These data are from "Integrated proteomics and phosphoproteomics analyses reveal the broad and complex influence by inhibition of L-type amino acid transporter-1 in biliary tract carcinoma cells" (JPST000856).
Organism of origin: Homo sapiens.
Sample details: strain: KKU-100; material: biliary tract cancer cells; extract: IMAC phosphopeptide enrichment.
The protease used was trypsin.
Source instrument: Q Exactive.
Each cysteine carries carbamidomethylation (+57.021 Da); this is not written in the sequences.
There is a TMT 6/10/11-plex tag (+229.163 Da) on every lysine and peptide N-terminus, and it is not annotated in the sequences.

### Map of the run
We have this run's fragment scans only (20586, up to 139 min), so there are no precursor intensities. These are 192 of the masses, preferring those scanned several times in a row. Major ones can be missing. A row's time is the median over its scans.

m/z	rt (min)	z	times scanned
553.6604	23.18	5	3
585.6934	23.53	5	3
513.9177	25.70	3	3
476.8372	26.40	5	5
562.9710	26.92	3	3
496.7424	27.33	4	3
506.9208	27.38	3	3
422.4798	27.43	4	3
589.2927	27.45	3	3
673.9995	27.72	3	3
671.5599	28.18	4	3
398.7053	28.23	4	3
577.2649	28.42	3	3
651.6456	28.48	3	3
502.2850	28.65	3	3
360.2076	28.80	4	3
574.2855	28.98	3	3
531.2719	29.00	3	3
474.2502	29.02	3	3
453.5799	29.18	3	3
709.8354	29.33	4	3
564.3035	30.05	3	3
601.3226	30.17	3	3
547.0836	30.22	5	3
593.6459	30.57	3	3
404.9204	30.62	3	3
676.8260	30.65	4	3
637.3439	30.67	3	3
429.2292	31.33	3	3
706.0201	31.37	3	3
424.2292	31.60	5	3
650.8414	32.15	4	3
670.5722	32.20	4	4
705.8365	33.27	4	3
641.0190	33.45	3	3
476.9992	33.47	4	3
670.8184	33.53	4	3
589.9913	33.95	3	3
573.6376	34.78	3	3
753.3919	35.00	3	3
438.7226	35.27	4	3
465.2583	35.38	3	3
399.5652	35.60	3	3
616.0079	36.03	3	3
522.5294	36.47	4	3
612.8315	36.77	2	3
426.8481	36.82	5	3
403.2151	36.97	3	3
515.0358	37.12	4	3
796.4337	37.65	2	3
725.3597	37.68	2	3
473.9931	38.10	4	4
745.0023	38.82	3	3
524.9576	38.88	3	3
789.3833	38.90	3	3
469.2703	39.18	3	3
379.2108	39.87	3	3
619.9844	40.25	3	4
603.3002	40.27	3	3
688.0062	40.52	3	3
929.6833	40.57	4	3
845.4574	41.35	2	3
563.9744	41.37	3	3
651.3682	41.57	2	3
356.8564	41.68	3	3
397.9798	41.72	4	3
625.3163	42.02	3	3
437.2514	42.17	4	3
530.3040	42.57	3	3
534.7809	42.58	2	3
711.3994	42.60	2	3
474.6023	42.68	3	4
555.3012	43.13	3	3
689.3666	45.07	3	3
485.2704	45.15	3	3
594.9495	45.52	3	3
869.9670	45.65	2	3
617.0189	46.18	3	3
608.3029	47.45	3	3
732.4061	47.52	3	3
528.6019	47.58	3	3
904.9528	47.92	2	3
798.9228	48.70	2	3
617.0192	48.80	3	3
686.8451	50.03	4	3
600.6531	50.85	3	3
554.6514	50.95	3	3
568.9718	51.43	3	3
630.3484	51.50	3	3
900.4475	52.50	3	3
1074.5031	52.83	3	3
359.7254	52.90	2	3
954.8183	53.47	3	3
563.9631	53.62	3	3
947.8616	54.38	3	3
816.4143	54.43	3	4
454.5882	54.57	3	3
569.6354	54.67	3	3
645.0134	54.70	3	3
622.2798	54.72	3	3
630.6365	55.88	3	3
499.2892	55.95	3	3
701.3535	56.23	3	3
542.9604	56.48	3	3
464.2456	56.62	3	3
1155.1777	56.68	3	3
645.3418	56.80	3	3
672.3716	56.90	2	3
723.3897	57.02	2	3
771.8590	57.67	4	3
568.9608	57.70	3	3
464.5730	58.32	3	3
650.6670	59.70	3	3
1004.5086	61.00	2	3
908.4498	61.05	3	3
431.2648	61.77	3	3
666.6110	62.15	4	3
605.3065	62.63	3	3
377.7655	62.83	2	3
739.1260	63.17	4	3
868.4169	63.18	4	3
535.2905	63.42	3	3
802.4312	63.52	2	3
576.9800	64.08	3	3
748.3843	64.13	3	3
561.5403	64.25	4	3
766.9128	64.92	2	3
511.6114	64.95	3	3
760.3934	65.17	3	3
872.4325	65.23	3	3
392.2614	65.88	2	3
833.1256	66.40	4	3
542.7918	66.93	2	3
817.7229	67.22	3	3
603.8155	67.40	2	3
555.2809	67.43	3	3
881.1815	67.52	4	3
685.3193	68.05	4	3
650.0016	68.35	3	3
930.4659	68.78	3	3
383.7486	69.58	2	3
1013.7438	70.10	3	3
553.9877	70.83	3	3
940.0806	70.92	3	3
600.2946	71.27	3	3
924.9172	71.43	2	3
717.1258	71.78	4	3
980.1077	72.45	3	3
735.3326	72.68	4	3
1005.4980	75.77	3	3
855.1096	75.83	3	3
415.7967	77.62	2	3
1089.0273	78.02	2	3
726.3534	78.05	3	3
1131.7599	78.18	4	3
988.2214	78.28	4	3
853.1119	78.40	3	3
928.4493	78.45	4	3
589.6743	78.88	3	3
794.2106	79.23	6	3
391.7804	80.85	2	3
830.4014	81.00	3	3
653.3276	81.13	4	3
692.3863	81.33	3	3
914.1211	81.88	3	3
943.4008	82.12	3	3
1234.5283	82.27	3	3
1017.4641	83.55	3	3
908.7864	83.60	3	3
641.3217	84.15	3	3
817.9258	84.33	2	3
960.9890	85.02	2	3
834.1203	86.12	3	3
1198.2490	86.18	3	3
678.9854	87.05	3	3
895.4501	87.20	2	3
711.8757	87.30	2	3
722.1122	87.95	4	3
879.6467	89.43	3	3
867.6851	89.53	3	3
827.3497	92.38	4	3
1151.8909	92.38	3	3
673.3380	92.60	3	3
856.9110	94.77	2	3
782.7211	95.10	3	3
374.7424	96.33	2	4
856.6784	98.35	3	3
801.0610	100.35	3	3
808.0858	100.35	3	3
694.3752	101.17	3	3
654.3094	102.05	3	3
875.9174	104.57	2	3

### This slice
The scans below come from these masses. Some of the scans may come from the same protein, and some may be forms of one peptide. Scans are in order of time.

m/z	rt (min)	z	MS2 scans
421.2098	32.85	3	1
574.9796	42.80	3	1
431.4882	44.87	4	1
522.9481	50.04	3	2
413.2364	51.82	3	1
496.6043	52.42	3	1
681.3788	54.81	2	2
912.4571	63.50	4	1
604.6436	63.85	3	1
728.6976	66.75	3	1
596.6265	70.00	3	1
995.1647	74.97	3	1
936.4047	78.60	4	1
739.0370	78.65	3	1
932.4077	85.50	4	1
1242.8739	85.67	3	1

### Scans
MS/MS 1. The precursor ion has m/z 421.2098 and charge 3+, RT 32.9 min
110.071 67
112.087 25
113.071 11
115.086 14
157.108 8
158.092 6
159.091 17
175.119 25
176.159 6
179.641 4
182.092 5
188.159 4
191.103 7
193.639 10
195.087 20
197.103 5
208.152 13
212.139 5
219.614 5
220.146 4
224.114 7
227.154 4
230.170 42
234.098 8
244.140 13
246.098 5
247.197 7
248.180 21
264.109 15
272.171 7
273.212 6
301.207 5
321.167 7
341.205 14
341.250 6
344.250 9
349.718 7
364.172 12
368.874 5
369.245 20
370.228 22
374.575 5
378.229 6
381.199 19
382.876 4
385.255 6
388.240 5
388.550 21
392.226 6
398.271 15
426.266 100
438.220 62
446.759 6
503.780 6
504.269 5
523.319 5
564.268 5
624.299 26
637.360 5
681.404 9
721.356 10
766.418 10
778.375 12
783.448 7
Best match: RGPWGHS(+79.97)R [99%]
From: PHD and RING finger domain-containing protein 1 (PHRF1, Q9P1Y6)
Fragment matches:
  175.119 y1
  193.639 b1 2+
  783.448 b5
  392.226 b5 2+
  157.108 y1-H2O
  158.092 y1-NH3
  244.140 y2-H3PO4
  381.199 y3-H3PO4
  191.103 y3-H3PO4 2+
  438.220 y4-H3PO4
  219.614 y4-H3PO4 2+
  624.299 y5-H3PO4
  721.356 y6-H3PO4
  778.375 y7-H3PO4
  426.266 b2-NH3
  523.319 b3-NH3
  766.418 b5-NH3
  388.550 p-H3PO4 3+
  195.087 int. GH
  110.071 imm(H)
  112.087 imm(R-NH3)
  159.091 imm(W)
  230.170 intact tag

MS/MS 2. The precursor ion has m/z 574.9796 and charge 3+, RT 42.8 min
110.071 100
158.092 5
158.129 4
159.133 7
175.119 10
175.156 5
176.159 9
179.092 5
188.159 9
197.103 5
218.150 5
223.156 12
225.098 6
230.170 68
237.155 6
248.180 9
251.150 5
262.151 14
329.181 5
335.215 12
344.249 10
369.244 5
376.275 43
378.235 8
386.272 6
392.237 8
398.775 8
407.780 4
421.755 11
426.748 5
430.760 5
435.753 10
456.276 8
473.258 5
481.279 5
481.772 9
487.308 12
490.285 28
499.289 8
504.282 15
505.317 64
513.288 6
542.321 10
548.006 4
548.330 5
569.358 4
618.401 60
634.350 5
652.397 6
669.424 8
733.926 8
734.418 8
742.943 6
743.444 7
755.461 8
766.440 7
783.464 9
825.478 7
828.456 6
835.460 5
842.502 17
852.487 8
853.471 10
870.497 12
Best match: RSLT(+79.97)NSHLEK [95%]
From: Sodium-coupled neutral amino acid symporter 1 (SLC38A1, Q9H2H9)
Fragment matches:
  376.275 y1
  505.317 y2
  618.401 y3
  755.461 y4
  378.235 y4 2+
  421.755 y5 2+
  386.272 b1
  237.155 b2 2+
  487.308 y2-H2O
  456.276 b2-NH3
  569.358 b3-NH3
  669.424 b4-H3PO4
  335.215 b4-H3PO4 2+
  783.464 b5-H3PO4
  392.237 b5-H3PO4 2+
  870.497 b6-H3PO4
  435.753 b6-H3PO4 2+
  504.282 b7-H3PO4 2+
  542.321 p-H3PO4 3+
  197.103 int. SH-CO
  223.156 int. HL-CO
  225.098 int. SH
  251.150 int. HL
  110.071 imm(H)
  230.170 intact tag

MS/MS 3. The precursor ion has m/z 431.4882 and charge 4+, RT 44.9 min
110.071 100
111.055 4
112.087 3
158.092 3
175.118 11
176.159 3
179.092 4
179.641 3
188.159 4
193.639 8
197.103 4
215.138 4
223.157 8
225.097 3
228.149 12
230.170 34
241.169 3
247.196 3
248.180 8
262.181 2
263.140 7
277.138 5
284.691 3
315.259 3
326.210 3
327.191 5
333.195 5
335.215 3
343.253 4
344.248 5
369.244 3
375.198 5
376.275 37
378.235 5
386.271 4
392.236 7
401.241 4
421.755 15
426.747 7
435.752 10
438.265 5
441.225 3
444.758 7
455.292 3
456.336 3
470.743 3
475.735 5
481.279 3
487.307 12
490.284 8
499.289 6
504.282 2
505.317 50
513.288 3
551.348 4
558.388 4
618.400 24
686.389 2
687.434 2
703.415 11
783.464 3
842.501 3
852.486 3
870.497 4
The same neutral mass as scan 2, at another charge, but 2 min later. A modification may sit on another residue here, which would move the fragments between the two sites. The peaks in common include that scan's b1, y1, y2, y3, y4 2+ and y5 2+.
Best match: RS(+79.97)LTNSHLEK [99%]
From: Sodium-coupled neutral amino acid symporter 1 (SLC38A1, Q9H2H9)
Fragment matches:
  376.275 y1
  505.317 y2
  618.400 y3
  378.235 y4 2+
  421.755 y5 2+
  386.271 b1
  193.639 b1 2+
  277.138 b2 2+
  441.225 b5 2+
  487.307 y2-H2O
  455.292 b2-H3PO4
  228.149 b2-H3PO4 2+
  284.691 b3-H3PO4 2+
  335.215 b4-H3PO4 2+
  375.198 b4-H2O 2+
  783.464 b5-H3PO4
  392.236 b5-H3PO4 2+
  870.497 b6-H3PO4
  435.752 b6-H3PO4 2+
  475.735 b6-H2O 2+
  504.282 b7-H3PO4 2+
  197.103 int. SH-CO
  215.138 int. LT
  225.097 int. SH
  110.071 imm(H)
  112.087 imm(R-NH3)
  230.170 intact tag

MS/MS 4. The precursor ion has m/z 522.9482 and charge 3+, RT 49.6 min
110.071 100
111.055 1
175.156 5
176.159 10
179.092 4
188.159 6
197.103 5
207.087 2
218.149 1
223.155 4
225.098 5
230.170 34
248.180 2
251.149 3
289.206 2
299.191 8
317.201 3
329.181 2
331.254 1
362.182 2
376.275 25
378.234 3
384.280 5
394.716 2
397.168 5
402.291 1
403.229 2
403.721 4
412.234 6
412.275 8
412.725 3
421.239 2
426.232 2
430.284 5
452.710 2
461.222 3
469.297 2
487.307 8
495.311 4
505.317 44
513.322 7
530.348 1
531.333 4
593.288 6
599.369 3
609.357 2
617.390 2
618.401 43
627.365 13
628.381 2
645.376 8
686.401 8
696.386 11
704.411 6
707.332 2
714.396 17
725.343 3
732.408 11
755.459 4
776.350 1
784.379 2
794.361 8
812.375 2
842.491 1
Against scan 2, this peptide measures about 156.09 Da lighter. Shared peaks include that scan's y1, y2, y3, y4 and y4 2+.
Best match: S(+79.97)LTNSHLEK [85%]; else SLT(+79.97)NSHLEK [15%]
From: Sodium-coupled neutral amino acid symporter 1 (SLC38A1, Q9H2H9)
Fragment matches (best match):
  376.275 y1
  505.317 y2
  618.401 y3
  755.459 y4
  378.234 y4 2+
  842.491 y5
  397.168 b1
  725.343 b4
  812.375 b5
  487.307 y2-H2O
  412.275 b2-H3PO4
  513.322 b3-H3PO4
  593.288 b3-H2O
  627.365 b4-H3PO4
  707.332 b4-H2O
  714.396 b5-H3PO4
  794.361 b5-H2O
  426.232 b6-H3PO4 2+
  784.379 a5
  197.103 int. SH-CO
  207.087 int. SH-H2O
  223.155 int. HL-CO
  225.098 int. SH
  251.149 int. HL
  329.181 int. LTN
  110.071 imm(H)
  230.170 intact tag

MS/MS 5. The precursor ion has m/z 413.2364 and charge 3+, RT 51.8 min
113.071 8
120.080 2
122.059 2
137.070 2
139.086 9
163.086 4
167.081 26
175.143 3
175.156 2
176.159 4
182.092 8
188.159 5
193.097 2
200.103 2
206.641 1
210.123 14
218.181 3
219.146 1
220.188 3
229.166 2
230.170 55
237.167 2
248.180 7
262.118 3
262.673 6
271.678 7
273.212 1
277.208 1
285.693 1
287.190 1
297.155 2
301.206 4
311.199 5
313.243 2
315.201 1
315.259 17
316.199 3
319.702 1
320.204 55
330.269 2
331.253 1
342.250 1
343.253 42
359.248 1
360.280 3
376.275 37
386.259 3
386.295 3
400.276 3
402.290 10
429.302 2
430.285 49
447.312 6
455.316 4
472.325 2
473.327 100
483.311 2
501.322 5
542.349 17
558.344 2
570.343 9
Best match: LSAS(+79.97)PPK [99%]
From: Ubiquitin carboxyl-terminal hydrolase 33 (USP33, Q8TEY7)
Fragment matches:
  376.275 y1
  473.327 y2
  237.167 y2 2+
  285.693 y3 2+
  343.253 b1
  430.285 b2
  501.322 b3
  359.248 y1-NH3
  455.316 y2-H2O
  320.204 y4-H3PO4 2+
  483.311 b3-H2O
  570.343 b4-H3PO4
  315.259 a1
  402.290 a2
  230.170 intact tag

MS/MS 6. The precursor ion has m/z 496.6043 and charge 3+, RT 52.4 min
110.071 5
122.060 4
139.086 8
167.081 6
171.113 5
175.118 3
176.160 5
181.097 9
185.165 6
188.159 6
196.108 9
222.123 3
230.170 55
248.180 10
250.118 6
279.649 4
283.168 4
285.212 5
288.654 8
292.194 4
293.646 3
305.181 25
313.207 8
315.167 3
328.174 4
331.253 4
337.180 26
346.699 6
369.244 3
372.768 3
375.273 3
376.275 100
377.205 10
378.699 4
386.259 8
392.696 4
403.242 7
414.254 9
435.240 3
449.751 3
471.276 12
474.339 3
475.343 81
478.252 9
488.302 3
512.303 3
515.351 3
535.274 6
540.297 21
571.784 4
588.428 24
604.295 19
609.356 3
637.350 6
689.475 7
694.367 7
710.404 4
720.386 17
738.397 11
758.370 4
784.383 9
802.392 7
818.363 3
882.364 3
Best match: M(+15.99)TGS(+79.97)PTLVK [99%]
From: Forkhead box protein P4 (FOXP4, Q8IVH2)
Fragment matches:
  376.275 y1
  475.343 y2
  588.428 y3
  689.475 y4
  377.205 b1
  478.252 b2
  535.274 b3
  414.254 b2-CH4SO
  471.276 b3-CH4SO
  604.295 b4-H3PO4
  802.392 b6-H3PO4
  882.364 b6-H2O
  230.170 intact tag

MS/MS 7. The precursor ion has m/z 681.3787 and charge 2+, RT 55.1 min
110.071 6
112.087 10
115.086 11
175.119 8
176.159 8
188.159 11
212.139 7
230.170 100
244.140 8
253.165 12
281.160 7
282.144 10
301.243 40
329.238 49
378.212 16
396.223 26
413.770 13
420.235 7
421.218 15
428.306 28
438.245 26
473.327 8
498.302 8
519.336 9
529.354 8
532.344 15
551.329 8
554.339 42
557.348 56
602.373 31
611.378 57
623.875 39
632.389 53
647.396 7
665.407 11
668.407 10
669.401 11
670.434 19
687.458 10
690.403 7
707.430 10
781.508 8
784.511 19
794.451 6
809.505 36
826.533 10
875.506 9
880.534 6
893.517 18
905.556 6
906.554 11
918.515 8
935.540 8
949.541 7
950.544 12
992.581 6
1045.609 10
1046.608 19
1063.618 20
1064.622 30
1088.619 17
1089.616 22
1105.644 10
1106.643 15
Best match: VVELRPPS(+79.97)R [99%]
From: PHD and RING finger domain-containing protein 1 (PHRF1, Q9P1Y6)
Fragment matches:
  175.119 y1
  329.238 b1
  428.306 b2
  557.348 b3
  670.434 b4
  826.533 b5
  413.770 b5 2+
  244.140 y2-H3PO4
  438.245 y4-H3PO4
  707.430 y6-H3PO4
  935.540 y8-H3PO4
  809.505 b5-NH3
  906.554 b6-NH3
  301.243 a1
  529.354 a3
  632.389 p-H3PO4 2+
  498.302 int. VELR
  112.087 imm(R-NH3)
  230.170 intact tag

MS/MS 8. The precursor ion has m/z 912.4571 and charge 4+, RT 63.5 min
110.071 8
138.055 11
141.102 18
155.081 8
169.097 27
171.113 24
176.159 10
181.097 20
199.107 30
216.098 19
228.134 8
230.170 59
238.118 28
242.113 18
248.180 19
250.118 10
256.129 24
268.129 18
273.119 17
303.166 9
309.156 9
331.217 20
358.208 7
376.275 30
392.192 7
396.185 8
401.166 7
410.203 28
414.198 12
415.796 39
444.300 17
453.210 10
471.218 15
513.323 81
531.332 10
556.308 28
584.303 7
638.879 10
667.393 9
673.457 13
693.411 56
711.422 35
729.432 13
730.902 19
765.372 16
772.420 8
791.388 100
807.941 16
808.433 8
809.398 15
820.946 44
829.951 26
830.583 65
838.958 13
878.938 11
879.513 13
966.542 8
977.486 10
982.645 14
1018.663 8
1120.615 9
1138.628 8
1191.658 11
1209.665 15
Best match: TLS(+79.97)PTPASATAPTSQGIPTS(+79.97)DEESTPKK [70%]; else TLSPT(+79.97)PASATAPTSQGIPTS(+79.97)DEESTPKK [15%]; else TLS(+79.97)PTPASATAPTSQGIPT(+79.97)SDEESTPKK [5%]
From: Inner centromere protein (INCENP, Q9NQS7)
Fragment matches (best match):
  376.275 y1
  830.583 y3
  415.796 y3 2+
  1018.663 y5
  638.879 y7 2+
  878.938 y11 2+
  331.217 b1
  444.300 b2
  809.398 b5
  977.486 b7
  730.902 y9-H3PO4 2+
  829.951 y11-H3PO4 2+
  513.323 b3-H3PO4
  711.422 b5-H3PO4
  791.388 b5-H2O
  879.513 b7-H3PO4
  966.542 b8-H3PO4
  1138.628 b10-H3PO4
  1209.665 b11-H3PO4
  141.102 int. PA-CO
  169.097 int. PA
  171.113 int. GI
  181.097 int. PT-H2O
  199.107 int. PT
  216.098 int. SQ
  238.118 int. PAS-H2O
  256.129 int. PAS
  273.119 int. SQG
  414.198 int. PTSQ
  471.218 int. PTSQG
  584.303 int. PTSQGI
  230.170 intact tag

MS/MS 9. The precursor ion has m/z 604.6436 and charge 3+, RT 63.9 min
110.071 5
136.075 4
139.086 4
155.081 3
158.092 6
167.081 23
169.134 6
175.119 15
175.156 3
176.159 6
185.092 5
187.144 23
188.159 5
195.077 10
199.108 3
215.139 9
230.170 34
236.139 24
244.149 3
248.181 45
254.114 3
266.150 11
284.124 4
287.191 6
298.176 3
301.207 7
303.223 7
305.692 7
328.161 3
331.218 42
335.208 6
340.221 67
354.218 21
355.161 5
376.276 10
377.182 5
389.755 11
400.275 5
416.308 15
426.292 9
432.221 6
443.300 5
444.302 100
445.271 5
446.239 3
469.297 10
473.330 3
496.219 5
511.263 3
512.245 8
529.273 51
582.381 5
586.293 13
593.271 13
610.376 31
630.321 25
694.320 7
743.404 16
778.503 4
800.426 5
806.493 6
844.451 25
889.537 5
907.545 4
Best match: no reliable match

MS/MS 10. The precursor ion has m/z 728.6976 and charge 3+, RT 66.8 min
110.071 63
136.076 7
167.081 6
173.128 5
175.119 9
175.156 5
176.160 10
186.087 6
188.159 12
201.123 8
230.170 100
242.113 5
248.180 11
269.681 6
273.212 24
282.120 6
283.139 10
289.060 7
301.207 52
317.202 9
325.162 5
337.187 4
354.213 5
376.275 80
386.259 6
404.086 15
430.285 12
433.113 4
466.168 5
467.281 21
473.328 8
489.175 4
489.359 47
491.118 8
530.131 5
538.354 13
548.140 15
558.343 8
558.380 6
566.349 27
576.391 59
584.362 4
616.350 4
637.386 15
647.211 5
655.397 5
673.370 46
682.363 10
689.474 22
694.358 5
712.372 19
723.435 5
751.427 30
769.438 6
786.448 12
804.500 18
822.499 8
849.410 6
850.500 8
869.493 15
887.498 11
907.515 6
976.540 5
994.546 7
Best match: SIQDLTVTGTEPGQVS(+79.97)SR [40%]; else SIQDLTVTGTEPGQVSS(+79.97)R [30%]; else SIQDLTVT(+79.97)GTEPGQVSSR [10%]; else SIQDLTVTGT(+79.97)EPGQVSSR [5%]
From: Mitogen-activated protein kinase kinase kinase 7 (MAP3K7, O43318)
Fragment matches (best match):
  175.119 y1
  317.202 b1
  430.285 b2
  558.343 b3
  673.370 b4
  786.448 b5
  887.498 b6
  712.372 y7-H3PO4
  869.493 b6-H2O
  230.170 intact tag

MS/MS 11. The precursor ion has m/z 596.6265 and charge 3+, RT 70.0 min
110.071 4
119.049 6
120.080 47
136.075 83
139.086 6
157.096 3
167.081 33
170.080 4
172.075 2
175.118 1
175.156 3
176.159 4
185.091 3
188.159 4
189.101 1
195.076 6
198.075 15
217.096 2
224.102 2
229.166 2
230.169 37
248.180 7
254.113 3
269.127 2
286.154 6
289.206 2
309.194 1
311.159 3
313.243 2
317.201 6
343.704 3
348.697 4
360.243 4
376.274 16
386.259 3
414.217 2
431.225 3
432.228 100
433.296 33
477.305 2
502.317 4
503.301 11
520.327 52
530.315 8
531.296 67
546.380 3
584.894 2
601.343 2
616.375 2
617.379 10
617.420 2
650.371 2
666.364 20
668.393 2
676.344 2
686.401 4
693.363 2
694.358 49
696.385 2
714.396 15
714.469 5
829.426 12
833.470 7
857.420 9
Best match: SDVYYFS(+79.97)PSGK [99%]
From: Methyl-CpG-binding domain protein 2 (MBD2, Q9UBB5)
Fragment matches:
  376.274 y1
  433.296 y2
  520.327 y3
  617.379 y4
  309.194 y4 2+
  317.201 b1
  432.228 b2
  531.296 b3
  694.358 b4
  857.420 b5
  502.317 y3-H2O
  686.401 y5-H3PO4
  343.704 y5-H3PO4 2+
  833.470 y6-H3PO4
  414.217 b2-H2O
  676.344 b4-H2O
  289.206 a1
  503.301 a3
  666.364 a4
  829.426 a5
  157.096 int. PS-CO
  167.081 int. PS-H2O
  185.091 int. PS
  120.080 imm(F)
  136.075 imm(Y)
  230.169 intact tag

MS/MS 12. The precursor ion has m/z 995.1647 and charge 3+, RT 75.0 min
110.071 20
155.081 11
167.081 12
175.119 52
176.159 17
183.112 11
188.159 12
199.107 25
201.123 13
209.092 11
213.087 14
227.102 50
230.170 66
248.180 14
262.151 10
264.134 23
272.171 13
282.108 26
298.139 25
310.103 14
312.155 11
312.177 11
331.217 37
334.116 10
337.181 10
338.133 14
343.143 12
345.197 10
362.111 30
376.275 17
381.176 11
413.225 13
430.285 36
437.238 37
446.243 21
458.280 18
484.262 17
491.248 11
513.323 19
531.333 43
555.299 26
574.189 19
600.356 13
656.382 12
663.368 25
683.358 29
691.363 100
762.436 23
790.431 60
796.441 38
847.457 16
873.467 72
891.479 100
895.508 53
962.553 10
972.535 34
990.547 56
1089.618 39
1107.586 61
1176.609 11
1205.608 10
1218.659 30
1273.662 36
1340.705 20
Best match: TVTCVTVVEPEAPPS(+79.97)PDVLQAATHR [99%]
From: PHD and RING finger domain-containing protein 1 (PHRF1, Q9P1Y6)
Fragment matches:
  175.119 y1
  312.177 y2
  413.225 y3
  484.262 y4
  555.299 y5
  683.358 y6
  796.441 y7
  895.508 y8
  1107.586 y10
  331.217 b1
  430.285 b2
  531.333 b3
  691.363 b4
  790.431 b5
  891.479 b6
  990.547 b7
  1089.618 b8
  1218.659 b9
  1176.609 y11-H3PO4
  1273.662 y12-H3PO4
  513.323 b3-H2O
  873.467 b6-H2O
  972.535 b7-H2O
  663.368 a4
  762.436 a5
  962.553 a7
  183.112 int. VT-H2O
  199.107 int. EP-CO
  201.123 int. VT
  209.092 int. EP-H2O
  213.087 int. PD
  227.102 int. EP
  298.139 int. PEA
  312.155 int. PDV
  362.111 int. PPS(+79.97)
  574.189 int. PPS(+79.97)PD
  110.071 imm(H)
  230.170 intact tag

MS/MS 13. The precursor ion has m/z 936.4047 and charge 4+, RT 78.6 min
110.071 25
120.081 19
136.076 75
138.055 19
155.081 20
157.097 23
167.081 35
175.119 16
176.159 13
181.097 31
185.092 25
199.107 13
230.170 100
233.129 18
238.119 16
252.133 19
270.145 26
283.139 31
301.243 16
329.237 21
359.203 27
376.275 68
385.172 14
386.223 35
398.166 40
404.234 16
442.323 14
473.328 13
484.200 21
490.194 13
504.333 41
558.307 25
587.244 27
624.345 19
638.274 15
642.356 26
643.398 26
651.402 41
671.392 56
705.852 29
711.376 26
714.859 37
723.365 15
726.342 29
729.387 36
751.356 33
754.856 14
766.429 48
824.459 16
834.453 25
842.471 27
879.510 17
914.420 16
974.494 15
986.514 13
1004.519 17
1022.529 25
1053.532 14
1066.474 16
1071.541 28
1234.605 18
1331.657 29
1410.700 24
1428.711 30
Best match: VLSGNCNHQEGT(+79.97)SS(+79.97)DDELPSAEM(+15.99)IDFQK [35%]; else VLSGNCNHQEGT(+79.97)S(+79.97)SDDELPSAEM(+15.99)IDFQK [30%]; else VLSGNCNHQEGTS(+79.97)S(+79.97)DDELPSAEM(+15.99)IDFQK [5%]; else VLS(+79.97)GNCNHQEGTSS(+79.97)DDELPSAEM(+15.99)IDFQK [5%]
From: Intron Large complex component GCFC2 (GCFC2, P16383), if the peptide is right
Fragment matches (best match):
  376.275 y1
  504.333 y2
  651.402 y3
  766.429 y4
  879.510 y5
  1410.700 y10
  705.852 y10 2+
  329.237 b1
  442.323 b2
  974.494 b7
  754.856 b12-H3PO4 2+
  301.243 a1
  385.172 int. PSAE
  110.071 imm(H)
  120.081 imm(F)
  230.170 intact tag

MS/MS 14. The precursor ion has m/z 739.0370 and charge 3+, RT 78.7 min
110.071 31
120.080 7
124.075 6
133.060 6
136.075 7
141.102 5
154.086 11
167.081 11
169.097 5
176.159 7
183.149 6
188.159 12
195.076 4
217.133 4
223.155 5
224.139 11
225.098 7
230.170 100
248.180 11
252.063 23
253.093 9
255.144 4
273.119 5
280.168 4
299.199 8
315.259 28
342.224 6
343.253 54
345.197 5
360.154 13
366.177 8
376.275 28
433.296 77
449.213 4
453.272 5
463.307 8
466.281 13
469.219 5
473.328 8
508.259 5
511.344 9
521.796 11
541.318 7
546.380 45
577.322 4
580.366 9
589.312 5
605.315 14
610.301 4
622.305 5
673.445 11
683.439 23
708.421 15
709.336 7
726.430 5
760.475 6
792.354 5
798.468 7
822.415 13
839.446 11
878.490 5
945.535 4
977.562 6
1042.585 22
Best match: IPASQT(+79.97)S(+79.97)VPFDHLGK [50%]; else IPAS(+79.97)QTS(+79.97)VPFDHLGK [30%]; else IPAS(+79.97)QT(+79.97)SVPFDHLGK [20%]
From: Casein kinase I isoform epsilon (CSNK1E, P49674)
Fragment matches (best match):
  376.275 y1
  433.296 y2
  546.380 y3
  683.439 y4
  342.224 y4 2+
  798.468 y5
  945.535 y6
  1042.585 y7
  521.796 y7 2+
  343.253 b1
  511.344 b3
  726.430 b5
  580.366 b4-H2O
  708.421 b5-H2O
  315.259 a1
  141.102 int. PA-CO
  169.097 int. PA
  225.098 int. DH-CO
  253.093 int. DH
  360.154 int. PFD
  366.177 int. DHL
  610.301 int. PFDHL
  110.071 imm(H)
  120.080 imm(F)
  230.170 intact tag

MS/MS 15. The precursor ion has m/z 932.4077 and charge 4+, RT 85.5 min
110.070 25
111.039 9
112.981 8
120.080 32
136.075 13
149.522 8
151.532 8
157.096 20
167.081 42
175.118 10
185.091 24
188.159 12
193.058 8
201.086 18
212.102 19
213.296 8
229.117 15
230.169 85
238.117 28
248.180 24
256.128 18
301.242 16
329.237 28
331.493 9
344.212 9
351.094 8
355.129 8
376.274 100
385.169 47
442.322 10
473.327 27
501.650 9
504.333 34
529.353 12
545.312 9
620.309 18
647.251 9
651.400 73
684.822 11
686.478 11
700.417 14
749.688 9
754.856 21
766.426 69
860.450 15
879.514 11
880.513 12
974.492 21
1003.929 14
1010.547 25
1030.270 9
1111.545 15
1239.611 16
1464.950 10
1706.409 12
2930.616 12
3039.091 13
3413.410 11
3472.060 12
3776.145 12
Best match: VLSGNCNHQEGT(+79.97)SSDDELPS(+79.97)AEMIDFQK [30%]; else VLSGNCNHQEGT(+79.97)SS(+79.97)DDELPSAEMIDFQK [30%]; else VLSGNCNHQEGT(+79.97)S(+79.97)SDDELPSAEMIDFQK [25%]
From: Intron Large complex component GCFC2 (GCFC2, P16383)
Fragment matches (best match):
  376.274 y1
  504.333 y2
  651.400 y3
  766.426 y4
  879.514 y5
  1010.547 y6
  329.237 b1
  442.322 b2
  529.353 b3
  700.417 b5
  860.450 b6
  974.492 b7
  1111.545 b8
  1239.611 b9
  620.309 b9 2+
  684.822 b10 2+
  754.856 b12-H3PO4 2+
  301.242 a1
  201.086 int. AE
  229.117 int. ID
  110.070 imm(H)
  120.080 imm(F)
  230.169 intact tag
  880.513 y5 isotope

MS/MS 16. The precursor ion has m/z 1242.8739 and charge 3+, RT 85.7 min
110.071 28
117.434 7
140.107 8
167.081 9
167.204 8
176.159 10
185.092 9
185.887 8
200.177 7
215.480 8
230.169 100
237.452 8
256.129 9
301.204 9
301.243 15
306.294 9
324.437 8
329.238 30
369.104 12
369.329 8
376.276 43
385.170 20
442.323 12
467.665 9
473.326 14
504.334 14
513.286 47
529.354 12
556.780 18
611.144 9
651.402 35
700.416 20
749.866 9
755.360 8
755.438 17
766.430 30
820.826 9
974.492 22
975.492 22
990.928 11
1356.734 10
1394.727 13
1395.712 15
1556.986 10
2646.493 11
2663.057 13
Best match: VLSGNCNHQEGTS(+79.97)S(+79.97)DDELPSAEMIDFQK [35%]; else VLSGNCNHQEGT(+79.97)SS(+79.97)DDELPSAEMIDFQK [25%]; else VLSGNCNHQEGT(+79.97)S(+79.97)SDDELPSAEMIDFQK [25%]
From: Intron Large complex component GCFC2 (GCFC2, P16383)
Fragment matches (best match):
  376.276 y1
  504.334 y2
  651.402 y3
  766.430 y4
  1394.727 y10
  329.238 b1
  442.323 b2
  529.354 b3
  700.416 b5
  974.492 b7
  301.243 a1
  256.129 int. PSA
  385.170 int. PSAE
  110.071 imm(H)
  230.169 intact tag
  975.492 b7 isotope

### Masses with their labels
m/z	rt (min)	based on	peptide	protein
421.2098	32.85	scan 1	RGPWGHS(+79.97)R	PHRF1
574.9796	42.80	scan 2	RSLT(+79.97)NSHLEK	SLC38A1
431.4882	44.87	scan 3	RS(+79.97)LTNSHLEK	SLC38A1
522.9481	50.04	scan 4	S(+79.97)LTNSHLEK (site uncertain)	SLC38A1
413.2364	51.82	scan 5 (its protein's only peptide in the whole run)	LSAS(+79.97)PPK	USP33 (rests on one peptide)
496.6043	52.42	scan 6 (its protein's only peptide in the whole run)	M(+15.99)TGS(+79.97)PTLVK	FOXP4 (rests on one peptide)
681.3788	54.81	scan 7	VVELRPPS(+79.97)R	PHRF1
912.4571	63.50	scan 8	TLS(+79.97)PTPASATAPTSQGIPTS(+79.97)DEESTPKK (site uncertain)	INCENP
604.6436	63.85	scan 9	unassigned	-
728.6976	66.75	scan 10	SIQDLTVTGTEPGQVS(+79.97)SR (site uncertain)	MAP3K7
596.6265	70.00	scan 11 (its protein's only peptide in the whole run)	SDVYYFS(+79.97)PSGK	MBD2 (rests on one peptide)
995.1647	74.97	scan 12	TVTCVTVVEPEAPPS(+79.97)PDVLQAATHR	PHRF1
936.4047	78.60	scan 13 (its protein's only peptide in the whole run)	VLSGNCNHQEGT(+79.97)SS(+79.97)DDELPSAEM(+15.99)IDFQK (only a guess)	GCFC2, if the peptide is right (rests on one peptide)
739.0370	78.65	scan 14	IPASQT(+79.97)S(+79.97)VPFDHLGK (site uncertain)	CSNK1E
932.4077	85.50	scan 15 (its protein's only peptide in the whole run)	VLSGNCNHQEGT(+79.97)SSDDELPS(+79.97)AEMIDFQK (site uncertain)	GCFC2 (rests on one peptide)
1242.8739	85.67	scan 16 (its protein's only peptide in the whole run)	VLSGNCNHQEGTS(+79.97)S(+79.97)DDELPSAEMIDFQK (site uncertain)	GCFC2 (rests on one peptide)

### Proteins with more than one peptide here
- Scans 1, 7 and 12: 3 peptides of PHD and RING finger domain-containing protein 1 (PHRF1, Q9P1Y6). These scans cover residues 959-992 and 1079-1086 of its 1649 residues.
- Scans 2, 3 and 4: 2 peptides of Sodium-coupled neutral amino acid symporter 1 (SLC38A1, Q9H2H9). These scans cover residues 51-60 of its 487 residues.